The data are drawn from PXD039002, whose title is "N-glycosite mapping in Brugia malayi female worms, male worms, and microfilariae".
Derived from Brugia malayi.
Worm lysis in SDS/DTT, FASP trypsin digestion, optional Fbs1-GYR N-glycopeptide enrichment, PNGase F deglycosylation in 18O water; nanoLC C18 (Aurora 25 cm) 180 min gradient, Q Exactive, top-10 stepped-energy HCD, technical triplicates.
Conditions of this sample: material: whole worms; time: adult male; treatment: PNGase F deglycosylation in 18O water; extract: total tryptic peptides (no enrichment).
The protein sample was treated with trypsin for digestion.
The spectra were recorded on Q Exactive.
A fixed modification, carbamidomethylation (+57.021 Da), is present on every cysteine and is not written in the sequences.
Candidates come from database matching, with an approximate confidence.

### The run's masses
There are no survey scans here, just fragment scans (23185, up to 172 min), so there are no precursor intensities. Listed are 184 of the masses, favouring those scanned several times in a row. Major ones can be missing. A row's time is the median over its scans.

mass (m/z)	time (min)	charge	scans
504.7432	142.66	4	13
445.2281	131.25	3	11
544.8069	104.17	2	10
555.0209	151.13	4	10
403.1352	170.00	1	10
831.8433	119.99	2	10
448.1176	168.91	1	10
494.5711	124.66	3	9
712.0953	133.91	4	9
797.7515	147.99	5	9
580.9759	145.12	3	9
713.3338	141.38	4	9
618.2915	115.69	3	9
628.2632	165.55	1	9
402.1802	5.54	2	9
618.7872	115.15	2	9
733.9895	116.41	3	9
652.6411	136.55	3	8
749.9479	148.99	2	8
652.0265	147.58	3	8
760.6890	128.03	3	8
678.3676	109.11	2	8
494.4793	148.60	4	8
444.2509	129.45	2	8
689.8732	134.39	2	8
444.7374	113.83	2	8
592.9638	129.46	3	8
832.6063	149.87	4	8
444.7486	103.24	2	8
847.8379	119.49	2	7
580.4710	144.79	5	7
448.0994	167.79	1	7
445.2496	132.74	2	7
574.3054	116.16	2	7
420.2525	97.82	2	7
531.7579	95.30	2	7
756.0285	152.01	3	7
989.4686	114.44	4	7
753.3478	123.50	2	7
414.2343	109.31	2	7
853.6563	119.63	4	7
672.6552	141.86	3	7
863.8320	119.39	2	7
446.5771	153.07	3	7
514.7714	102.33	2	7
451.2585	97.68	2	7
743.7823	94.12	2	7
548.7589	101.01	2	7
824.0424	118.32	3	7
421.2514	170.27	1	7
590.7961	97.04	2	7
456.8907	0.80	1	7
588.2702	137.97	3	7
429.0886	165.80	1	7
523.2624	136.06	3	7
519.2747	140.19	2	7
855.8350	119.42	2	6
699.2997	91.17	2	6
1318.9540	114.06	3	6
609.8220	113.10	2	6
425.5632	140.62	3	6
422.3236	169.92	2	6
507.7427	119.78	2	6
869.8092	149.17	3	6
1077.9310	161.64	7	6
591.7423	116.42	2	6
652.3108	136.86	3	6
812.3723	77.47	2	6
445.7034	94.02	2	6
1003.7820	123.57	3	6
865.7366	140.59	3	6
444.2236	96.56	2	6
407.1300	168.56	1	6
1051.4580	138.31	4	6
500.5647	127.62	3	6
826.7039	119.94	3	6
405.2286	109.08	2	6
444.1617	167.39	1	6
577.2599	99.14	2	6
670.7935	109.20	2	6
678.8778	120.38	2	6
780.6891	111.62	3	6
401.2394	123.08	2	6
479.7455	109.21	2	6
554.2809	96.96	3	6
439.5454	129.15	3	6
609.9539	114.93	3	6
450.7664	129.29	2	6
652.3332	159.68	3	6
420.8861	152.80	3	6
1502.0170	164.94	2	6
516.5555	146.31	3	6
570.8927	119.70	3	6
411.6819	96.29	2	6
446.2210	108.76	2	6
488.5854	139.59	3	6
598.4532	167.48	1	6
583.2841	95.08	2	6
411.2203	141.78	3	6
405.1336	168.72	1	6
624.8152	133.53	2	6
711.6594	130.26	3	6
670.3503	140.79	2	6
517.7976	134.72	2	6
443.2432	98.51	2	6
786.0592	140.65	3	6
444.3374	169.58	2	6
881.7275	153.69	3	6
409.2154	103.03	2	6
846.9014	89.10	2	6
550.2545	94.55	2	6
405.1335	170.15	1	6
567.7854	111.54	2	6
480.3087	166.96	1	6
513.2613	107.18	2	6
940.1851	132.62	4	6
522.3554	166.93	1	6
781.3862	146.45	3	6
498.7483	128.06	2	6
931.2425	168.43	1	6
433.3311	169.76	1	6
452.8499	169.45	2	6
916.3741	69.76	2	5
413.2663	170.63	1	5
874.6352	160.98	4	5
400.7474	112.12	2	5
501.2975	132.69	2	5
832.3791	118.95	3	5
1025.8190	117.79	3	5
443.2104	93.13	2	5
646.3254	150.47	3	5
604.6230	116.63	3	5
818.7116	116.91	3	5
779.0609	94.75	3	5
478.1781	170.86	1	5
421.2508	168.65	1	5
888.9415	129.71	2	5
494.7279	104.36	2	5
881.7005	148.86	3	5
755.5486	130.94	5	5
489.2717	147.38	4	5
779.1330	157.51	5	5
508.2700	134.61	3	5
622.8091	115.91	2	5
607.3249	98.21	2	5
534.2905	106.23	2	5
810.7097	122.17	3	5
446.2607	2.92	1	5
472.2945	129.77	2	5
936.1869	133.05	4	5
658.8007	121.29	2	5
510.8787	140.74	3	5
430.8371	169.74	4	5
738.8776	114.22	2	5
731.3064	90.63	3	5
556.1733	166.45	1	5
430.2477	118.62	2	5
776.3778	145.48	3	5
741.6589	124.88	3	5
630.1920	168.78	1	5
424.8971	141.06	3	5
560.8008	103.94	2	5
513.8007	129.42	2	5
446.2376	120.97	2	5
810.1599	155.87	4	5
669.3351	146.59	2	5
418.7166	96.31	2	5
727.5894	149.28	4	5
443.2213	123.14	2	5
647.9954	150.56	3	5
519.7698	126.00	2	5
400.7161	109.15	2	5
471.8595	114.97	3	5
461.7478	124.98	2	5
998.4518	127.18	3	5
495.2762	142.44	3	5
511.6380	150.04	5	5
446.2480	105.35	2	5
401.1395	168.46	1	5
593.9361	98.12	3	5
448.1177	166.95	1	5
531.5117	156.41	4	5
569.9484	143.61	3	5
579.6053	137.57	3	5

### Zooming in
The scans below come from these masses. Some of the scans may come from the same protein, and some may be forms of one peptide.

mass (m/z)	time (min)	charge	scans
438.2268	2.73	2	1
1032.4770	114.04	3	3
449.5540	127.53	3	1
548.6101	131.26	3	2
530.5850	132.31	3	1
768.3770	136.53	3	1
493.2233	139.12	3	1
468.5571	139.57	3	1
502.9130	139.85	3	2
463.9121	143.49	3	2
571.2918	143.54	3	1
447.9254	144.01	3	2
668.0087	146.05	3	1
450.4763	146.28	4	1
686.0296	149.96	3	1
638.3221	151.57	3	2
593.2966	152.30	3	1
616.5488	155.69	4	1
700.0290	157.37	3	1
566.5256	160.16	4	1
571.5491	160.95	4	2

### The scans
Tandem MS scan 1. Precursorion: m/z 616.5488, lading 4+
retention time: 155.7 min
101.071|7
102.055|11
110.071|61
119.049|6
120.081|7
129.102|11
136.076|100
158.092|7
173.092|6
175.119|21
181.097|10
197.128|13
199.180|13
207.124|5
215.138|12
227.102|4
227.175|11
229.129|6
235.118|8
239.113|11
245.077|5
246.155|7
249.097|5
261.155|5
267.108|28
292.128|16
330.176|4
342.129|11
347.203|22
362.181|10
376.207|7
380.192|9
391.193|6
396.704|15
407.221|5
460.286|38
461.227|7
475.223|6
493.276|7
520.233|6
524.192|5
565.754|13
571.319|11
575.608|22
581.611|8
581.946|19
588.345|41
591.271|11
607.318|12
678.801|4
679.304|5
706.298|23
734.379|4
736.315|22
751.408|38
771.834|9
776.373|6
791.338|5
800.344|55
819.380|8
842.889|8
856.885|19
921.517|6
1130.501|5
Best candidate: HELINPHCEPEDAGLYQLTAR
Confidence: confident, 99%
Protein: Bm6219, isoform e (Bm6219, A0A1I9G7T8)
Annotated peaks: 101.07: imm Q; 102.06: imm E; 110.07: imm H; 136.08: imm Y; 158.09: y1-NH3; 173.09: internal-TA; 175.12: y1; 197.13: internal-LT-H2O; 199.18: internal-LI-CO; 207.12: internal-PH-CO; 215.14: internal-LT; 227.10: internal-EP; 227.18: internal-LI; 229.13: y2-NH3; 235.12: internal-PH; 239.11: a2; 245.08: internal-ED; 246.16: y2; 249.10: b2-H2O; 267.11: b2; 292.13: internal-YQ; 330.18: y3-NH3; 342.13: internal-PED; 347.20: y3; 362.18: b3-H2O; 376.21: y6^2+; 380.19: b3; 460.29: y4; 493.28: b4; 524.19: internal-PHCE; 565.75: b9^2+; 571.32: y5-NH3; 588.35: y5; 607.32: b5; 678.80: b11^2+; 679.30: b11^2+ isotope; 734.38: y6-NH3; 736.32: b12^2+; 751.41: y6; 771.83: b13^2+; 791.34: b14-H2O^2+; 800.34: b14^2+; 856.89: b15^2+; 921.52: y8; 1130.50: b9

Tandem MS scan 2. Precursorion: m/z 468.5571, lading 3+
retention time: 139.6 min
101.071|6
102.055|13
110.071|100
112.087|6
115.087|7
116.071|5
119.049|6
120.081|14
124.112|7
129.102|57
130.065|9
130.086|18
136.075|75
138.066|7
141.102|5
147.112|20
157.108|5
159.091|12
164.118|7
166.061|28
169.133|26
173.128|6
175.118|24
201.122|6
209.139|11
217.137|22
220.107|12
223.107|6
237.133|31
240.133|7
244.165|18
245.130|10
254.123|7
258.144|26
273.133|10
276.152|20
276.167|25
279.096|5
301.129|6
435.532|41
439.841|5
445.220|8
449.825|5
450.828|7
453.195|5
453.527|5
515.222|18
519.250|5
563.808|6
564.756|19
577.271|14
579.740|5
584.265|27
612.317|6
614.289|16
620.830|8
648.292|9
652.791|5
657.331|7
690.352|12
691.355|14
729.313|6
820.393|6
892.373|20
Best candidate: VHYDVNREDEK
Confidence: fairly confident, 95%
Protein: Bm6219, isoform e (Bm6219, A0A1I9G7T8)
Annotated peaks: 102.06: imm E; 110.07: imm H; 112.09: imm R-NH3; 129.10: y1-H2O; 130.07: y2-NH3^2+; 130.09: y1-NH3; 136.08: imm Y; 147.11: y1; 209.14: a2; 237.13: b2; 258.14: y2-H2O; 273.13: internal-HY-CO; 276.15: y2; 279.10: internal-YD; 301.13: internal-HY; 435.53: y10^3+; 445.22: y7^2+; 515.22: b4; 564.76: b9^2+; 584.27: y9^2+; 614.29: b5; 652.79: y10^2+

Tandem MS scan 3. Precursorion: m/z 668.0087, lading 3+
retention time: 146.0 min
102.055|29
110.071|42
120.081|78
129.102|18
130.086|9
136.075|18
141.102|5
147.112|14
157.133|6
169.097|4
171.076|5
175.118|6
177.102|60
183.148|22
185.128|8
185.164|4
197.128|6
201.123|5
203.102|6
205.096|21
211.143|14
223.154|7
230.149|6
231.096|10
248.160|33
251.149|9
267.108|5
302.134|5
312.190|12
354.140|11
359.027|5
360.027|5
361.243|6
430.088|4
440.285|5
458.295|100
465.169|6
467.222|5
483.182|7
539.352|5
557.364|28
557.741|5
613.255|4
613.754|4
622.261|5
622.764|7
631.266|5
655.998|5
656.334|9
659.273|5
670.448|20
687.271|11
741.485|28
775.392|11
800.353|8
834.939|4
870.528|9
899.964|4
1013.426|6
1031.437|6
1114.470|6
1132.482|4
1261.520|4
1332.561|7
Best candidate: GFESEHISGSTEALVPLTK
Confidence: confident, 99%
Protein: Bm6219, isoform e (Bm6219, A0A1I9G7T8)
Annotated peaks: 102.06: imm E; 110.07: imm H; 120.08: imm F; 129.10: y1-H2O; 130.09: y1-NH3; 147.11: y1; 157.13: internal-AL-CO; 177.10: a2; 183.15: internal-PL-CO; 185.13: internal-AL; 197.13: internal-VP; 201.12: internal-IS; 203.10: internal-TE-CO; 205.10: b2; 211.14: internal-PL; 223.15: internal-HI-CO; 230.15: y2-H2O; 231.10: internal-TE; 248.16: y2; 251.15: internal-HI; 267.11: internal-EH; 302.13: internal-TEA; 312.19: internal-PLT; 354.14: internal-SEH; 361.24: y3; 440.29: y4-H2O; 458.30: y4; 467.22: internal-SEHI; 483.18: internal-ESEH; 539.35: y5-H2O; 557.36: y5; 557.74: b11-H2O^2+; 622.26: b12-H2O^2+; 622.76: b12-H2O^2+ isotope; 631.27: b12^2+; 659.27: a6; 670.45: y6; 687.27: b6; 741.49: y7; 800.35: b7; 834.94: y16^2+; 870.53: y8; 1013.43: b10-H2O; 1031.44: b10; 1114.47: b11-H2O; 1132.48: b11; 1261.52: b12; 1332.56: b13

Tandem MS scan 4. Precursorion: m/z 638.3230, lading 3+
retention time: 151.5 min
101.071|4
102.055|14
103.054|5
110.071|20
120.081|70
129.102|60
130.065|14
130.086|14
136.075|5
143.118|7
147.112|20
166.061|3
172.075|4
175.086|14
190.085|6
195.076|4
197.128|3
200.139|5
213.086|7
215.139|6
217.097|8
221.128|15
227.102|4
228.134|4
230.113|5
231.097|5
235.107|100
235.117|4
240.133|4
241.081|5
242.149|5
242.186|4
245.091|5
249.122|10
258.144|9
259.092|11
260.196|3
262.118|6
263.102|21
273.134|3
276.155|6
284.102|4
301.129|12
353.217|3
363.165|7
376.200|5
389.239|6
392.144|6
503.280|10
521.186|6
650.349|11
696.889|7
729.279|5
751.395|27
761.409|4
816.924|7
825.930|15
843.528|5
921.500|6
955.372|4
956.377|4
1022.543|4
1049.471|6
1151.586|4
Best candidate: DFEELKETGITFNLEK
Confidence: confident, 99%
Protein: Bm6219, isoform e (Bm6219, A0A1I9G7T8)
Annotated peaks: 102.06: imm E; 120.08: imm F; 129.10: y1-H2O; 130.09: y1-NH3; 147.11: y1; 197.13: internal-IT-H2O; 200.14: internal-NL-CO; 213.09: internal-ET-H2O; 215.14: internal-IT; 221.13: internal-TF-CO; 228.13: internal-NL; 231.10: internal-ET; 235.11: a2; 241.08: internal-EE-H2O; 242.19: internal-LK; 245.09: b2-H2O; 249.12: internal-TF; 258.14: y2-H2O; 259.09: internal-EE; 262.12: internal-FN; 263.10: b2; 276.16: y2; 363.17: internal-TFN; 376.20: y6^2+; 389.24: y3; 392.14: b3; 503.28: y4; 521.19: b4; 650.35: y5; 696.89: y12^2+; 751.40: y6; 761.41: y13^2+; 816.92: y14-H2O^2+; 825.93: y14^2+; 921.50: y8; 1022.54: y9; 1049.47: b9; 1151.59: y10

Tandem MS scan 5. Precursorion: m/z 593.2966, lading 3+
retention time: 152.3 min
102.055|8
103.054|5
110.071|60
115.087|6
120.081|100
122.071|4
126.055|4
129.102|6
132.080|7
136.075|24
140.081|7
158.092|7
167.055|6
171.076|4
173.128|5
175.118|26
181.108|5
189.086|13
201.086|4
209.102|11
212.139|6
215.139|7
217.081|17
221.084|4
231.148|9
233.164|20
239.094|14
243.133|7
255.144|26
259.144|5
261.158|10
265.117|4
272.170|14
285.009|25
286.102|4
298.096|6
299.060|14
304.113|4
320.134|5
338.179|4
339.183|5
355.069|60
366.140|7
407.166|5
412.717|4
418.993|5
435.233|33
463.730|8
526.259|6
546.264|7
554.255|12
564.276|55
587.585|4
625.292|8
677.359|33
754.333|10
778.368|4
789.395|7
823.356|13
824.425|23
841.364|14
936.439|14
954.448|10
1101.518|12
Best candidate: SESLHAESIFIEYPR
Confidence: confident, 99%
Protein: Bm6219, isoform e (Bm6219, A0A1I9G7T8)
Annotated peaks: 102.06: imm E; 110.07: imm H; 120.08: imm F; 136.08: imm Y; 158.09: y1-NH3; 175.12: y1; 181.11: internal-HA-CO; 189.09: a2; 201.09: internal-AE; 209.10: internal-HA; 215.14: internal-IE-CO; 217.08: b2; 233.16: internal-IF-CO; 243.13: internal-IE; 255.14: y2-NH3; 261.16: internal-IF; 272.17: y2; 286.10: b3-H2O; 304.11: b3; 338.18: internal-SLH; 339.18: y5^2+; 412.72: y6^2+; 435.23: y3; 526.26: a5; 546.26: y4-H2O; 554.26: b5; 564.28: y4; 625.29: b6; 677.36: y5; 754.33: b7; 823.36: b8-H2O; 824.43: y6; 841.36: b8; 936.44: b9-H2O; 954.45: b9; 1101.52: b10

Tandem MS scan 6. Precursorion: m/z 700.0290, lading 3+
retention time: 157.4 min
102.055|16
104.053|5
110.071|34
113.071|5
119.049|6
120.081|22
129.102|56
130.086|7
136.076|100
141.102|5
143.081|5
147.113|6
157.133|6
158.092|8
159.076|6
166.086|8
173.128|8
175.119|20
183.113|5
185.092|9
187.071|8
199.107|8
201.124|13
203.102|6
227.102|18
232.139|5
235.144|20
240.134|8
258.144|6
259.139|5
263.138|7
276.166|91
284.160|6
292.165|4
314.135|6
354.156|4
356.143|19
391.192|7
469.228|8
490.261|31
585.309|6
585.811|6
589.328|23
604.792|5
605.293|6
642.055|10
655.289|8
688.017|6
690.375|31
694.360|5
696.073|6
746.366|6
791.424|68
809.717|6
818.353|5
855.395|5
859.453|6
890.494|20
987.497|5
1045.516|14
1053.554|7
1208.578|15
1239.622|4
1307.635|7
Best candidate: VYKPEEIGEYVTTVVDTR
Confidence: confident, 99%
Protein: Bm6219, isoform e (Bm6219, A0A1I9G7T8)
Annotated peaks: 102.06: imm E; 136.08: imm Y; 158.09: y1-NH3; 159.08: internal-GE-CO; 173.13: internal-VT-CO; 175.12: y1; 183.11: internal-VT-H2O; 185.09: internal-TT-H2O; 187.07: internal-GE; 199.11: internal-PE-CO; 201.12: internal-VT; 203.10: internal-TT; 227.10: internal-PE; 235.14: a2; 259.14: y2-NH3; 263.14: b2; 276.17: y2; 292.17: internal-YK; 356.14: internal-PEE; 391.19: y3; 469.23: internal-PEEI; 490.26: y4; 589.33: y5; 604.79: b10^2+; 605.29: b10^2+ isotope; 655.29: internal-PEEIGE; 690.38: y6; 746.37: b6; 791.42: y7; 859.45: b7; 890.49: y8; 1045.52: b9; 1053.55: y9; 1208.58: b10; 1239.62: y11

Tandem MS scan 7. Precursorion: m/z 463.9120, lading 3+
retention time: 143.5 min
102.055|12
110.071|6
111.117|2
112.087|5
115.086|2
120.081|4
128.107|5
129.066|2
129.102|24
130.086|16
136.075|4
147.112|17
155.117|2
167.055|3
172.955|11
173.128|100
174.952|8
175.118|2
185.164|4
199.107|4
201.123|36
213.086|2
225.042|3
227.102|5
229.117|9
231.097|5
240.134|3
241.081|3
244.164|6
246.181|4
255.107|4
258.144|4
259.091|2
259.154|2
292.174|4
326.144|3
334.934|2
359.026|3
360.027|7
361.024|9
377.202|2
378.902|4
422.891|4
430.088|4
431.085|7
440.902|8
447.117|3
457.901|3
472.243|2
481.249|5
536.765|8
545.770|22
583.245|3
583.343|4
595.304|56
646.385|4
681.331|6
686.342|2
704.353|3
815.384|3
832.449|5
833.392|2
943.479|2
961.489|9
Best candidate: SLVEEADRLTEK
Confidence: confident, 99%
Protein: Laminin related. see also lmb- protein 1, putative (A0A8L7TC31)
Annotated peaks: 102.06: imm E; 112.09: imm R-NH3; 129.10: y1-H2O; 130.09: y1-NH3; 147.11: y1; 173.13: a2; 201.12: b2; 213.09: internal-TE-H2O; 229.12: internal-VE; 231.10: internal-TE; 241.08: internal-EE-H2O; 258.14: y2-H2O; 259.09: internal-EE; 377.20: y3; 472.24: y8-H2O^2+; 481.25: y8^2+; 536.77: y9-H2O^2+; 545.77: y9^2+; 595.30: y10^2+; 646.39: y5; 832.45: y7; 943.48: y8-H2O; 961.49: y8

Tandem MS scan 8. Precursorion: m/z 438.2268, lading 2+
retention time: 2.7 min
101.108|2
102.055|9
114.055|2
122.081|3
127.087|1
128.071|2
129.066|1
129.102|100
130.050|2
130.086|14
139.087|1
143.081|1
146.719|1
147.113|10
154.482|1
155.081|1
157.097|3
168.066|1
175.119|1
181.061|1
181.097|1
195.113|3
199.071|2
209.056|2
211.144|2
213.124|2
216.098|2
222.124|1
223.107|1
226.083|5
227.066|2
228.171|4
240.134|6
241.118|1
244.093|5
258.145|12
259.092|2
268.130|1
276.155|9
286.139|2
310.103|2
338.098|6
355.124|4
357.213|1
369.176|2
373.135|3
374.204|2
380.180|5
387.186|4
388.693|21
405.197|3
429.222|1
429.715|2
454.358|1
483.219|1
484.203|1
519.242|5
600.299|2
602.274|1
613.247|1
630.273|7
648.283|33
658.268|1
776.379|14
Best candidate: VKENEEK
Confidence: confident, 99%
Protein: Bm6219, isoform e (Bm6219, A0A1I9G7T8)
Annotated peaks: 101.11: imm K; 102.06: imm E; 129.10: y1-H2O; 130.09: y1-NH3; 147.11: y1; 211.14: b2-NH3; 216.10: internal-EN-CO; 226.08: internal-EN-H2O; 228.17: b2; 244.09: internal-EN; 258.15: y2-H2O; 259.09: internal-EE; 276.16: y2; 355.12: internal-ENE-H2O; 357.21: b3; 373.14: internal-ENE; 380.18: y6-NH3^2+; 387.19: y3-H2O; 388.69: y6^2+; 405.20: y3; 429.22: precursor-H2O^2+; 429.72: precursor-NH3^2+; 519.24: y4; 600.30: b5; 630.27: y5-H2O; 648.28: y5; 776.38: y6

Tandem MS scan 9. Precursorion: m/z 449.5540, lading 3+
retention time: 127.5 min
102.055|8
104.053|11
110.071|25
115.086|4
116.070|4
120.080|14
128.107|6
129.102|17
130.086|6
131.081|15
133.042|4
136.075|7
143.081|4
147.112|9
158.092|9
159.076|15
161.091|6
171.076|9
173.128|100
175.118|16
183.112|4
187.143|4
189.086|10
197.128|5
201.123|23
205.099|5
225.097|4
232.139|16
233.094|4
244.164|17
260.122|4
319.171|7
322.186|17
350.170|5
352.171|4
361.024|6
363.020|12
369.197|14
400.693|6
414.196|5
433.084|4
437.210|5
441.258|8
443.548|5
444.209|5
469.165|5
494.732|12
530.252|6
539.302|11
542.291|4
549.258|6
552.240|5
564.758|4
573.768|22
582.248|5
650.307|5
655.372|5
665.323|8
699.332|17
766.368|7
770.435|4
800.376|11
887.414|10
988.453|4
Best candidate: SLSATSTCGLHGR
Confidence: confident, 99%
Protein: Laminin related. see also lmb- protein 1, putative (A0A8L7TC31)
Annotated peaks: 110.07: imm H; 131.08: internal-SA-CO; 133.04: imm C(cam); 158.09: y1-NH3; 159.08: internal-SA; 161.09: internal-TS-CO; 171.08: internal-TS-H2O; 173.13: a2; 175.12: y1; 183.11: b2-H2O; 189.09: internal-TS; 201.12: b2; 232.14: y2; 260.12: internal-SAT; 350.17: y6^2+; 352.17: y3-NH3; 369.20: y3; 400.69: y7^2+; 443.55: precursor-H2O^3+; 444.21: y8^2+; 494.73: y9^2+; 530.25: y10^2+; 539.30: y5; 549.26: b11-H2O^2+; 564.76: y11-H2O^2+; 573.77: y11^2+; 699.33: y6; 800.38: y7; 887.41: y8; 988.45: y9

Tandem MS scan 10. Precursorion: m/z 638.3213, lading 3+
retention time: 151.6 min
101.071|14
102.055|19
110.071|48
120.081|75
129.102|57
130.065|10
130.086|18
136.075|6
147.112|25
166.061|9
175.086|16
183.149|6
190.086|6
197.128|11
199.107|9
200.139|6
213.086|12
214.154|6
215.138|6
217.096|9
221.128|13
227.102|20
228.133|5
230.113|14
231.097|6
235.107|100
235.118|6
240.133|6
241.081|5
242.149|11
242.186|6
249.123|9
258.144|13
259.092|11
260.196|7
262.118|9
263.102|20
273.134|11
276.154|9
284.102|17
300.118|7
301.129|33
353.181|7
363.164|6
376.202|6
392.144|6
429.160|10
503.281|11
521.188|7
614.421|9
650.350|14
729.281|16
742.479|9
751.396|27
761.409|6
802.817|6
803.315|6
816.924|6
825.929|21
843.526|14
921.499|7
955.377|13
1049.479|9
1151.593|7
Same precursor as scan 4 and at about the same time. Recurring here: that scan's y4, y5, y6, y6^2+, y8, y10, y13^2+ and y14^2+.
Best candidate: DFEELKETGITFNLEK
Confidence: confident, 99%
Protein: Bm6219, isoform e (Bm6219, A0A1I9G7T8)
Annotated peaks: 102.06: imm E; 120.08: imm F; 129.10: y1-H2O; 130.09: y1-NH3; 147.11: y1; 197.13: internal-IT-H2O; 200.14: internal-NL-CO; 213.09: internal-ET-H2O; 215.14: internal-IT; 221.13: internal-TF-CO; 228.13: internal-NL; 231.10: internal-ET; 235.11: a2; 241.08: internal-EE-H2O; 242.19: internal-LK; 249.12: internal-TF; 258.14: y2-H2O; 259.09: internal-EE; 262.12: internal-FN; 263.10: b2; 276.15: y2; 363.16: internal-TFN; 376.20: y6^2+; 392.14: b3; 503.28: y4; 521.19: b4; 650.35: y5; 751.40: y6; 761.41: y13^2+; 816.92: y14-H2O^2+; 825.93: y14^2+; 921.50: y8; 1049.48: b9; 1151.59: y10
Looks chimeric with: YHPDSEPELTQLQLIK, charge 3, m/z 637.67; its peaks: 260.20: y2; 301.13: b2; 614.42: y5; 729.28: b6; 742.48: y6; 843.53: y7; 955.38: b8

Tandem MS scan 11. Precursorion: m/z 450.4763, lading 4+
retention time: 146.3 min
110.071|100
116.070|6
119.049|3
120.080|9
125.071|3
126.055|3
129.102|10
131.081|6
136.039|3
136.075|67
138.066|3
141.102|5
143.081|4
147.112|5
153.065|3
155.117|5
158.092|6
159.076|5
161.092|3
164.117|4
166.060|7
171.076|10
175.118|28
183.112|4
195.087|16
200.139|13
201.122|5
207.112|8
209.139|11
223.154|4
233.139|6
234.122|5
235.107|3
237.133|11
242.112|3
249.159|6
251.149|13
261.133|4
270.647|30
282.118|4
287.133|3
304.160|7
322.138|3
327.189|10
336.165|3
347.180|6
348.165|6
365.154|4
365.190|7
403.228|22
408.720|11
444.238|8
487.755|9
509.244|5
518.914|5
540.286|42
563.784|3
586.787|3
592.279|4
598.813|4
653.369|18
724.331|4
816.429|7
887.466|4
Best candidate: NIHGSTNTSAYIHVER
Confidence: confident, 99%
Protein: Bm6219, isoform e (Bm6219, A0A1I9G7T8)
Annotated peaks: 110.07: imm H; 131.08: internal-SA-CO; 136.08: imm Y; 158.09: y1-NH3; 159.08: internal-SA; 175.12: y1; 195.09: internal-HG; 200.14: a2; 207.11: internal-AY-CO; 209.14: internal-HV-CO; 223.15: internal-IH-CO; 235.11: internal-AY; 237.13: internal-HV; 251.15: internal-IH; 270.65: y4^2+; 282.12: internal-HGS; 287.13: y2-NH3; 304.16: y2; 322.14: internal-SAY; 327.19: y5^2+; 347.18: b3-H2O; 348.17: b3-NH3; 365.19: b3; 403.23: y3; 408.72: y6^2+; 444.24: y7^2+; 487.76: y8^2+; 509.24: b5; 540.29: y4; 586.79: y10-NH3^2+; 592.28: b6-H2O; 653.37: y5; 724.33: b7; 816.43: y6; 887.47: y7

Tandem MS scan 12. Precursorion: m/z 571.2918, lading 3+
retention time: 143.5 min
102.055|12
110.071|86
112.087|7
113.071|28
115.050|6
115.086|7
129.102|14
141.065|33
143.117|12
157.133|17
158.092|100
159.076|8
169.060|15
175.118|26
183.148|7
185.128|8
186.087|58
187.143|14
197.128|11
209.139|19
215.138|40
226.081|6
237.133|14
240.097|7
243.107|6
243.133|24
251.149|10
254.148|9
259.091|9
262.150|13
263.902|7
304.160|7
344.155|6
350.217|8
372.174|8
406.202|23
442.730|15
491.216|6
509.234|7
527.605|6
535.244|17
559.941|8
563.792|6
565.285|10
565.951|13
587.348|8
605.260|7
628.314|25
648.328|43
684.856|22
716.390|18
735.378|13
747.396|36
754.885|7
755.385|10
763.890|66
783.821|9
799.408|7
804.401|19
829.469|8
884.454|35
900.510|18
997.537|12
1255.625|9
Best candidate: NAGTIEEIHVLESSGR
Confidence: confident, 99%
Protein: Bm6219, isoform e (Bm6219, A0A1I9G7T8)
Annotated peaks: 102.06: imm E; 110.07: imm H; 112.09: imm R-NH3; 141.07: internal-GT-H2O; 158.09: a2; 159.08: internal-GT; 169.06: b2-NH3; 175.12: y1; 186.09: b2; 187.14: internal-TI-CO; 197.13: internal-TI-H2O; 209.14: internal-HV-CO; 215.14: internal-TI; 226.08: b3-NH3; 237.13: internal-HV; 243.11: b3; 243.13: internal-IE; 251.15: internal-IH; 259.09: internal-EE; 344.16: b4; 350.22: internal-IHV; 372.17: internal-IEE; 406.20: y4; 442.73: y8^2+; 509.23: internal-EEIH; 535.24: y5; 563.79: y10^2+; 565.29: precursor-H2O^3+; 628.31: y11^2+; 648.33: y6; 684.86: y12^2+; 735.38: y13^2+; 747.40: y7; 754.89: y14-H2O^2+; 755.39: y14-H2O^2+ isotope; 763.89: y14^2+; 799.41: y15^2+; 884.45: y8; 997.54: y9; 1255.63: y11

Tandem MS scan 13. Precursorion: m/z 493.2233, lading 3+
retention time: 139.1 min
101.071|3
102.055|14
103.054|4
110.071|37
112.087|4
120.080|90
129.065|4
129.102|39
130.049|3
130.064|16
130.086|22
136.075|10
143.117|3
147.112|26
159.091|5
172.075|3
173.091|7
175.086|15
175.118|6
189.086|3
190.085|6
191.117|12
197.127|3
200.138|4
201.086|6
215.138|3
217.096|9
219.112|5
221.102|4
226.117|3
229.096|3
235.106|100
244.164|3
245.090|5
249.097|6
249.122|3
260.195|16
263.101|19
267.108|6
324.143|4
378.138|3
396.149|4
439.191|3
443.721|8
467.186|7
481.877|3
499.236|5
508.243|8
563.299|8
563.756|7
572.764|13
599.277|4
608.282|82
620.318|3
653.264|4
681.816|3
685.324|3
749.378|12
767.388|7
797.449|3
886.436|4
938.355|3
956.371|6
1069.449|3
Best candidate: DFAEEHWSSEIK
Confidence: confident, 99%
Protein: Bm6219, isoform e (Bm6219, A0A1I9G7T8)
Annotated peaks: 102.06: imm E; 110.07: imm H; 120.08: imm F; 129.10: y1-H2O; 130.09: y1-NH3; 147.11: y1; 159.09: imm W; 173.09: internal-AE-CO; 191.12: internal-FA-CO; 201.09: internal-AE; 219.11: internal-FA; 235.11: a2; 245.09: b2-H2O; 249.10: internal-EH-H2O; 260.20: y2; 263.10: b2; 267.11: internal-EH; 324.14: internal-HW; 378.14: internal-EEH-H2O; 396.15: internal-EEH; 443.72: y7^2+; 467.19: internal-AEEH; 499.24: y8-H2O^2+; 508.24: y8^2+; 563.30: y5; 563.76: y9-H2O^2+; 572.76: y9^2+; 599.28: y10-H2O^2+; 608.28: y10^2+; 681.82: y11^2+; 749.38: y6; 886.44: y7

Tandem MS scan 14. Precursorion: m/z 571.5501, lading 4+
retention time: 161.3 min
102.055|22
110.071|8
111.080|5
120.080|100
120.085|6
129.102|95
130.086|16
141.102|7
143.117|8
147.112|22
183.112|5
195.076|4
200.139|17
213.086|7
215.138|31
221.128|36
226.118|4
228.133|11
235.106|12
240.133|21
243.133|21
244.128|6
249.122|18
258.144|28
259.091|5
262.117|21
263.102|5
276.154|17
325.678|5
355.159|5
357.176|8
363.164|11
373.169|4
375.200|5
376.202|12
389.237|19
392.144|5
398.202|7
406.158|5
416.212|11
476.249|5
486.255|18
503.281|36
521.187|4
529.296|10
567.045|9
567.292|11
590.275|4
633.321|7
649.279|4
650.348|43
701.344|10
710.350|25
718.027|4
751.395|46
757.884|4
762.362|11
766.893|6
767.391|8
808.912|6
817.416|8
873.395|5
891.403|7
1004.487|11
Against scan 4, the neutral mass is about 370.22 Da heavier. The peaks in common include that scan's y1, y2, y3, y4, y5, y6 and y6^2+. Shifted by that mass: that scan's b2 to 633.32 (b5 here), b3 to 762.36 (b6 here), b4 to 891.40 (b7 here).
Best candidate: LEKDFEELKETGITFNLEK
Confidence: confident, 99%
Protein: Bm6219, isoform e (Bm6219, A0A1I9G7T8)
Annotated peaks: 102.06: imm E; 120.08: imm F; 129.10: y1-H2O; 130.09: y1-NH3; 147.11: y1; 200.14: internal-NL-CO; 215.14: a2; 221.13: internal-TF-CO; 228.13: internal-NL; 235.11: internal-DF-CO; 243.13: b2; 244.13: internal-KD; 249.12: internal-TF; 258.14: y2-H2O; 259.09: internal-EE; 262.12: internal-FN; 263.10: internal-DF; 276.15: y2; 325.68: y5^2+; 357.18: internal-NLE; 363.16: internal-TFN; 373.17: b6-NH3^2+; 375.20: internal-FNL; 376.20: y6^2+; 389.24: y3; 392.14: internal-DFE; 406.16: internal-FEE; 416.21: internal-KETG; 476.25: internal-ITFN; 486.26: b4; 503.28: y4; 521.19: internal-DFEE; 567.05: precursor-H2O^4+; 567.29: precursor-NH3^4+; 633.32: b5; 650.35: y5; 701.34: b12-H2O^2+; 710.35: b12^2+; 751.40: y6; 757.88: b13-H2O^2+; 762.36: b6; 766.89: b13^2+; 767.39: b13^2+ isotope; 817.42: b14^2+; 873.40: b7-H2O; 891.40: b7; 1004.49: b8

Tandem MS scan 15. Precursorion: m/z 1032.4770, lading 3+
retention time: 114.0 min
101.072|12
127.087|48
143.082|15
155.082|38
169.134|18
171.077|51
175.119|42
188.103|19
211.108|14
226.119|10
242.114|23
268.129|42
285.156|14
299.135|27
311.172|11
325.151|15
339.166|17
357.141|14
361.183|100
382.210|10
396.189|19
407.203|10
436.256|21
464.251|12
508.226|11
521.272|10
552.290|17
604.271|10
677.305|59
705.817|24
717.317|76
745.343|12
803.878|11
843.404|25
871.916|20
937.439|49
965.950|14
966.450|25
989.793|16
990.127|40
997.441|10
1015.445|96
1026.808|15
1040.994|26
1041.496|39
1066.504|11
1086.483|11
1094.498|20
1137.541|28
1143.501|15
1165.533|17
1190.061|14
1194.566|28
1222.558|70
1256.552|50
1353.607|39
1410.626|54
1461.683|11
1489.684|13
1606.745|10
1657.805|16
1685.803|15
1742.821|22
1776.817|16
Best candidate: none found

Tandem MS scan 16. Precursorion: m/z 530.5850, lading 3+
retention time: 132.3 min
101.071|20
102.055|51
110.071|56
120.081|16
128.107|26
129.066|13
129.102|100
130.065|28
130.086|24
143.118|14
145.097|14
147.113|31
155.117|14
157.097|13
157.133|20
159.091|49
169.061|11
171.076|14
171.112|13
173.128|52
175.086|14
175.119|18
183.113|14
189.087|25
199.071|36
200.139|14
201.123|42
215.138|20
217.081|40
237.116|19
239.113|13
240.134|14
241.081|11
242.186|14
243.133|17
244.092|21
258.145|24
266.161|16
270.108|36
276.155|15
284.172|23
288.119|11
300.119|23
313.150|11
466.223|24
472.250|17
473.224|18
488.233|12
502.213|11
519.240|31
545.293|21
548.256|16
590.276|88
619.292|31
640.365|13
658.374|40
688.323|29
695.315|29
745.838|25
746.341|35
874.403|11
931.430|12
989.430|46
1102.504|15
Best candidate: VTDTAIDWSESTHK
Confidence: confident, 99%
Protein: Bm6219, isoform e (Bm6219, A0A1I9G7T8)
Annotated peaks: 102.06: imm E; 110.07: imm H; 129.10: y1-H2O; 130.09: y1-NH3; 147.11: y1; 159.09: imm W; 173.13: a2; 183.11: b2-H2O; 201.12: b2; 266.16: y2-H2O; 270.11: internal-DTA-H2O; 284.17: y2; 288.12: internal-DTA; 472.25: y4; 488.23: b5; 688.32: y6; 695.32: y12^2+; 745.84: y13^2+; 746.34: y13^2+ isotope; 874.40: y7; 989.43: y8; 1102.50: y9

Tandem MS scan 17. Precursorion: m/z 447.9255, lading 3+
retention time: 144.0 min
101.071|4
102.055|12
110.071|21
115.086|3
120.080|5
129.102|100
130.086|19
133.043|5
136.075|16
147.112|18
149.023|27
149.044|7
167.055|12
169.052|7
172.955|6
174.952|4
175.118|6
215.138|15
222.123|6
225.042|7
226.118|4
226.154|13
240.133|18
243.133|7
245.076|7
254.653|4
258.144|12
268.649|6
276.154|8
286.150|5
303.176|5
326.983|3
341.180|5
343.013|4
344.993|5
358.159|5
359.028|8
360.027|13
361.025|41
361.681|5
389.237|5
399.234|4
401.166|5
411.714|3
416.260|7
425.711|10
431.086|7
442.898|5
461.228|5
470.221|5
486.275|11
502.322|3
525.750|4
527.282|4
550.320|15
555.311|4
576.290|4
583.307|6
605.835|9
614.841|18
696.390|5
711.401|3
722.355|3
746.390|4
Best candidate: IEKPKDEIIEK
Confidence: confident, 99%
Protein: Bm6219, isoform e (Bm6219, A0A1I9G7T8)
Annotated peaks: 102.06: imm E; 129.10: y1-H2O; 130.09: y1-NH3; 147.11: y1; 215.14: a2; 243.13: b2; 258.14: y2-H2O; 276.15: y2; 341.18: internal-PKD; 358.16: internal-DEI; 389.24: y3; 470.22: internal-PKDE; 486.28: y8^2+; 502.32: y4; 550.32: y9^2+; 583.31: internal-PKDEI; 605.84: y10-H2O^2+; 614.84: y10^2+; 696.39: internal-PKDEII; 711.40: b6; 746.39: y6

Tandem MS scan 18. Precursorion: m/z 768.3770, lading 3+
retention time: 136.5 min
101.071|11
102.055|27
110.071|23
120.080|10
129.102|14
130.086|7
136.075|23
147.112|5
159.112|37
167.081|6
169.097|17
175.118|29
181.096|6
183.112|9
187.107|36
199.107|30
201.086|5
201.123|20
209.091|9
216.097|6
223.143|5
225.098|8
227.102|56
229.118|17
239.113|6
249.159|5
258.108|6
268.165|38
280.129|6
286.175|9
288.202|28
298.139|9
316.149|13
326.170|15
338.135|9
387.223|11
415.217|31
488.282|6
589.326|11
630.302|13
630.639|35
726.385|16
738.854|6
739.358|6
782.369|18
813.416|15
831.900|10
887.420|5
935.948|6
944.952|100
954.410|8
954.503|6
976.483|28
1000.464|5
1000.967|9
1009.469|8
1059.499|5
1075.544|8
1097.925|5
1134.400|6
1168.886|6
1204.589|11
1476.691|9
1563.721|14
Best candidate: VSVEPEVSGSQEVYSHTAELR
Confidence: confident, 99%
Protein: Bm6219, isoform e (Bm6219, A0A1I9G7T8)
Annotated peaks: 101.07: imm Q; 102.06: imm E; 110.07: imm H; 136.08: imm Y; 159.11: a2; 169.10: b2-H2O; 175.12: y1; 187.11: b2; 199.11: internal-EP-CO; 201.09: internal-AE; 201.12: internal-VE-CO; 209.09: internal-EP-H2O; 216.10: internal-SQ; 225.10: internal-SH; 227.10: internal-EP; 229.12: internal-VE; 239.11: internal-HT; 258.11: internal-QE; 268.17: b3-H2O; 286.18: b3; 288.20: y2; 298.14: internal-SVE-H2O; 316.15: internal-SVE; 326.17: internal-VEP; 387.22: a4; 415.22: b4; 488.28: y4; 589.33: y5; 726.39: y6; 738.85: y13^2+; 739.36: y13^2+ isotope; 782.37: y14^2+; 813.42: y7; 831.90: y15^2+; 887.42: y16-H2O^2+; 935.95: y17-H2O^2+; 944.95: y17^2+; 976.48: y8; 1000.46: y18-H2O^2+; 1000.97: y18-NH3^2+; 1009.47: y18^2+; 1075.54: y9; 1204.59: y10; 1476.69: y13; 1563.72: y14

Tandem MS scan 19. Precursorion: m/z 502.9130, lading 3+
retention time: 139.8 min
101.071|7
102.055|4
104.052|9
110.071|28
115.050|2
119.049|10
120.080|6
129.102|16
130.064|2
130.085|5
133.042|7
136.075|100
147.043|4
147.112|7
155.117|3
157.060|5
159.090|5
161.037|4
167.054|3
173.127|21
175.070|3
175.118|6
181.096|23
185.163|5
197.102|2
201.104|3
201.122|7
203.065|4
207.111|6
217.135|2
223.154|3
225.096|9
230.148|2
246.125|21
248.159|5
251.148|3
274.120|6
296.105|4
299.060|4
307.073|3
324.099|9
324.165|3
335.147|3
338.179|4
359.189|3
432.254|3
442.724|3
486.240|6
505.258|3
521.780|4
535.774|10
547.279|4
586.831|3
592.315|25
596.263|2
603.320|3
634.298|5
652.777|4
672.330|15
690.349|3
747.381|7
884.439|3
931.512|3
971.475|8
Best candidate: YCIVSHLEEQTK
Confidence: confident, 99%
Protein: Laminin related. see also lmb- protein 1, putative (A0A8L7TC31)
Annotated peaks: 101.07: imm Q; 102.06: imm E; 110.07: imm H; 129.10: y1-H2O; 130.09: y1-NH3; 133.04: imm C(cam); 136.08: imm Y; 147.11: y1; 197.10: internal-SH-CO; 223.15: internal-HL-CO; 225.10: internal-SH; 230.15: y2-H2O; 246.13: internal-CI-CO; 248.16: y2; 251.15: internal-HL; 274.12: internal-CI; 296.11: a2; 324.10: b2; 324.17: internal-VSH; 338.18: internal-SHL; 359.19: y3-NH3; 442.72: y7^2+; 486.24: y8^2+; 505.26: y4; 535.77: y9^2+; 592.32: y10^2+; 634.30: y5; 672.33: y11^2+; 747.38: y6; 884.44: y7; 971.48: y8

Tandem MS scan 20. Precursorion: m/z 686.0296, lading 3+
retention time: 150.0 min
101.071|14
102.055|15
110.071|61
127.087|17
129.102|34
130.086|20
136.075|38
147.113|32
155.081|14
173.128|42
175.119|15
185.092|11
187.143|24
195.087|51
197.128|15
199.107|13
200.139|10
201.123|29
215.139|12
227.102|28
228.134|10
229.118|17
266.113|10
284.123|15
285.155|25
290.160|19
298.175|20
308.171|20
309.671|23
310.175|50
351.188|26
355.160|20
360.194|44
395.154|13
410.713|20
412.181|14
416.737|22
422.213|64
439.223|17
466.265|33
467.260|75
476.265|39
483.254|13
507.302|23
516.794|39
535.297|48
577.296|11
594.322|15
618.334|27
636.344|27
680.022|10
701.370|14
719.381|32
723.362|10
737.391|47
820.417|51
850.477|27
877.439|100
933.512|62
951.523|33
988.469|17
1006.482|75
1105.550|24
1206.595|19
Best candidate: HGINITTLTVEGPEQGVYK
Confidence: confident, 99%
Protein: Bm6219, isoform e (Bm6219, A0A1I9G7T8)
Annotated peaks: 101.07: imm Q; 102.06: imm E; 110.07: imm H; 127.09: internal-GP-CO; 129.10: y1-H2O; 130.09: y1-NH3; 136.08: imm Y; 147.11: y1; 155.08: internal-GP; 173.13: internal-TV-CO; 187.14: internal-IT-CO; 195.09: b2; 197.13: internal-IT-H2O; 199.11: internal-PE-CO; 200.14: internal-IN-CO; 201.12: internal-TV; 215.14: internal-IT; 227.10: internal-PE; 228.13: internal-IN; 229.12: internal-VE; 266.11: internal-EGP-H2O; 284.12: internal-EGP; 285.16: internal-GIN; 290.16: b3-H2O; 308.17: b3; 309.67: b6-H2O^2+; 310.18: y2; 355.16: internal-PEQ; 360.19: b7-H2O^2+; 410.71: y7^2+; 412.18: internal-GPEQ; 416.74: b8-H2O^2+; 422.21: b4; 439.22: y8^2+; 466.27: y4; 467.26: b9-H2O^2+; 476.27: b9^2+; 507.30: a5; 516.79: b10-H2O^2+; 535.30: b5; 577.30: y5-NH3; 594.32: y5; 618.33: b6-H2O; 636.34: b6; 680.02: precursor-H2O^3+; 719.38: b7-H2O; 723.36: y6; 737.39: b7; 820.42: y7; 850.48: b8; 877.44: y8; 933.51: b9-H2O; 951.52: b9; 988.47: y9-H2O; 1006.48: y9; 1105.55: y10; 1206.60: y11

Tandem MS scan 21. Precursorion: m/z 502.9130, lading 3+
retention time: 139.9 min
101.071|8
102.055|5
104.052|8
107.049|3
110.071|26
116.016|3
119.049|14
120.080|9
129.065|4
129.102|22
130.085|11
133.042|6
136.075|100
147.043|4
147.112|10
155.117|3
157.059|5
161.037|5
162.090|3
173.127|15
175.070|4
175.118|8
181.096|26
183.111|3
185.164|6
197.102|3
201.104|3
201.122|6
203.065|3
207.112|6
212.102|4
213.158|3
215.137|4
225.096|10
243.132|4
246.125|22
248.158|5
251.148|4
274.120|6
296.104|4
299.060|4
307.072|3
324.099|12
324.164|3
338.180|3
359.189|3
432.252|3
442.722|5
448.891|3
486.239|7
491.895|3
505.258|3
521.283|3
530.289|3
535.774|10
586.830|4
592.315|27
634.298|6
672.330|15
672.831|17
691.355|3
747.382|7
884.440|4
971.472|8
Same precursor as scan 19 and at about the same time. The peaks in common include scan 19's y6, y7, y7^2+, y8, y8^2+, y9^2+, y10^2+ and y11^2+.
Best candidate: YCIVSHLEEQTK
Confidence: confident, 99%
Protein: Laminin related. see also lmb- protein 1, putative (A0A8L7TC31)
Annotated peaks: 101.07: imm Q; 102.06: imm E; 110.07: imm H; 129.10: y1-H2O; 130.09: y1-NH3; 133.04: imm C(cam); 136.08: imm Y; 147.11: y1; 185.16: internal-IV-CO; 197.10: internal-SH-CO; 213.16: internal-IV; 215.14: internal-LE-CO; 225.10: internal-SH; 243.13: internal-LE; 246.13: internal-CI-CO; 248.16: y2; 251.15: internal-HL; 274.12: internal-CI; 296.10: a2; 324.10: b2; 324.16: internal-VSH; 338.18: internal-SHL; 359.19: y3-NH3; 442.72: y7^2+; 486.24: y8^2+; 505.26: y4; 535.77: y9^2+; 592.32: y10^2+; 634.30: y5; 672.33: y11^2+; 672.83: y11^2+ isotope; 747.38: y6; 884.44: y7; 971.47: y8

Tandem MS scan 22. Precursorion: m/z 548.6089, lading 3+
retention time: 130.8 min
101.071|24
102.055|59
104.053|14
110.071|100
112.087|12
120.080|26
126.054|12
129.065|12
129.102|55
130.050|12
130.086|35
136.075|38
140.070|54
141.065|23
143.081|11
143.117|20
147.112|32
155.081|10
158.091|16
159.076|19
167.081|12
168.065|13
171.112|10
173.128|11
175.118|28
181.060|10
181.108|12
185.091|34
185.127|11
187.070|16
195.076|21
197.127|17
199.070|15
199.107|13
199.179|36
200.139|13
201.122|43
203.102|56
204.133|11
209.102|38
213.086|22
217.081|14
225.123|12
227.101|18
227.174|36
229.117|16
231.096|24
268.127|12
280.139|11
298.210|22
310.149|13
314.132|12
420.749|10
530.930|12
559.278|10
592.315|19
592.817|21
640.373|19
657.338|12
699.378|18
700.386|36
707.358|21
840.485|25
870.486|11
Best candidate: ETTEDDITVAHATIK
Confidence: fairly confident, 90%
Protein: Bm6219, isoform e (Bm6219, A0A1I9G7T8)
Annotated peaks: 102.06: a1; 110.07: imm H; 129.10: y1-H2O; 130.09: y1-NH3; 147.11: y1; 203.10: a2; 213.09: b2-H2O; 231.10: b2; 280.14: internal-AHA; 310.15: internal-HAT; 314.13: b3-H2O; 420.75: y8^2+; 592.32: y11^2+; 592.82: y11^2+ isotope; 640.37: y6; 707.36: y13^2+; 840.49: y8

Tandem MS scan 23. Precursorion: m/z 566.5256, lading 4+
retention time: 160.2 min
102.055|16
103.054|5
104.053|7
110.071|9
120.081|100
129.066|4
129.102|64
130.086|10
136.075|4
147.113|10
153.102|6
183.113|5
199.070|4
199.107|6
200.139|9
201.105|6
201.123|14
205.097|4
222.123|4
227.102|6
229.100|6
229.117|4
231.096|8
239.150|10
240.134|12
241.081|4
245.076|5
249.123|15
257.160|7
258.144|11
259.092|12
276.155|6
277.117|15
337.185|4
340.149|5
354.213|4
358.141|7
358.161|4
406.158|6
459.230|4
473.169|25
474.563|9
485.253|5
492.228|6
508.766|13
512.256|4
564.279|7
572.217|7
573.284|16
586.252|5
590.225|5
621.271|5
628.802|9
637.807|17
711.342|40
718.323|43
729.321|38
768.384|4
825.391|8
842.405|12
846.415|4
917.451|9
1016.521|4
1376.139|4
Best candidate: KQPMEDIFEEVAKPESEEK
Confidence: confident, 99%
Protein: Bm6219, isoform e (Bm6219, A0A1I9G7T8)
Annotated peaks: 102.06: imm E; 104.05: imm M; 120.08: b2-H2O^2+; 129.10: y1-H2O; 130.09: y1-NH3; 147.11: y1; 199.11: internal-PE-CO; 200.14: internal-AK; 201.11: internal-PM-CO; 201.12: internal-DI-CO; 227.10: internal-PE; 229.10: internal-PM; 229.12: internal-DI; 231.10: internal-EE-CO; 239.15: b2-H2O; 240.13: b2-NH3; 241.08: internal-EE-H2O; 245.08: internal-ED; 249.12: internal-FE-CO; 257.16: b2; 258.14: y2-H2O; 259.09: internal-EE; 276.16: y2; 277.12: internal-FE; 337.19: b3-NH3; 340.15: internal-EDI-H2O; 354.21: b3; 358.14: internal-PME; 358.16: internal-EDI; 406.16: internal-FEE; 459.23: y8^2+; 473.17: internal-PMED; 474.56: y12^3+; 485.25: b4; 492.23: y4; 508.77: y9^2+; 512.26: y13^3+; 564.28: y10-H2O^2+; 572.22: internal-PESEE; 573.28: y10^2+; 586.25: internal-PMEDI; 621.27: y5; 628.80: y11-H2O^2+; 637.81: y11^2+; 711.34: y12^2+; 718.32: y6; 729.32: b6; 825.39: y14^2+; 842.41: b7; 846.42: y7; 917.45: y8; 1016.52: y9

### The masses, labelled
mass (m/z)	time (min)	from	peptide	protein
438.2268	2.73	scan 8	VKENEEK	Bm6219, isoform e (A0A1I9G7T8)
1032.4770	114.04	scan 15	no label	-
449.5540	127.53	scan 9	SLSATSTCGLHGR	Laminin related. see also lmb- protein 1, putative (A0A8L7TC31)
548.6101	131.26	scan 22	ETTEDDITVAHATIK	Bm6219, isoform e (A0A1I9G7T8)
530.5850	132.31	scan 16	VTDTAIDWSESTHK	Bm6219, isoform e (A0A1I9G7T8)
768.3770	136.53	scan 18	VSVEPEVSGSQEVYSHTAELR	Bm6219, isoform e (A0A1I9G7T8)
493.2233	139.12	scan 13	DFAEEHWSSEIK	Bm6219, isoform e (A0A1I9G7T8)
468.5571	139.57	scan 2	VHYDVNREDEK	Bm6219, isoform e (A0A1I9G7T8)
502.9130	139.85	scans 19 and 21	YCIVSHLEEQTK	Laminin related. see also lmb- protein 1, putative (A0A8L7TC31)
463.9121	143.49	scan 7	SLVEEADRLTEK	Laminin related. see also lmb- protein 1, putative (A0A8L7TC31)
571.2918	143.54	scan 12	NAGTIEEIHVLESSGR	Bm6219, isoform e (A0A1I9G7T8)
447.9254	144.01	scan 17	IEKPKDEIIEK	Bm6219, isoform e (A0A1I9G7T8)
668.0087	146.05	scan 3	GFESEHISGSTEALVPLTK	Bm6219, isoform e (A0A1I9G7T8)
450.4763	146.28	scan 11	NIHGSTNTSAYIHVER	Bm6219, isoform e (A0A1I9G7T8)
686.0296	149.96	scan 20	HGINITTLTVEGPEQGVYK	Bm6219, isoform e (A0A1I9G7T8)
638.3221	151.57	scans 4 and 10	DFEELKETGITFNLEK	Bm6219, isoform e (A0A1I9G7T8)
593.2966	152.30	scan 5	SESLHAESIFIEYPR	Bm6219, isoform e (A0A1I9G7T8)
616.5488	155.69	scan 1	HELINPHCEPEDAGLYQLTAR	Bm6219, isoform e (A0A1I9G7T8)
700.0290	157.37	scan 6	VYKPEEIGEYVTTVVDTR	Bm6219, isoform e (A0A1I9G7T8)
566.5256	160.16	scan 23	KQPMEDIFEEVAKPESEEK	Bm6219, isoform e (A0A1I9G7T8)
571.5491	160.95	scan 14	LEKDFEELKETGITFNLEK	Bm6219, isoform e (A0A1I9G7T8)

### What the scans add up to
- Scans 1, 2, 3, 4, 5, 6, 8, 10, 11, 12, 13, 14, 16, 17, 18, 20, 22 and 23: 17 peptides of Bm6219, isoform e (Bm6219, A0A1I9G7T8). These scans cover residues 69-84, 88-99, 158-176, 554-564, 1330-1366, 1520-1540, 1690-1703, 1965-1979, 2012-2044, 6907-6925, 8768-8786, 10007-10017, 10047-10065 and 13629-13635 of its 14223 residues.
- Scans 7, 9, 19 and 21: 3 peptides of Laminin related. see also lmb- protein 1, putative (A0A8L7TC31). These scans cover residues 51-63, 66-77 and 1299-1310 of its 1791 residues.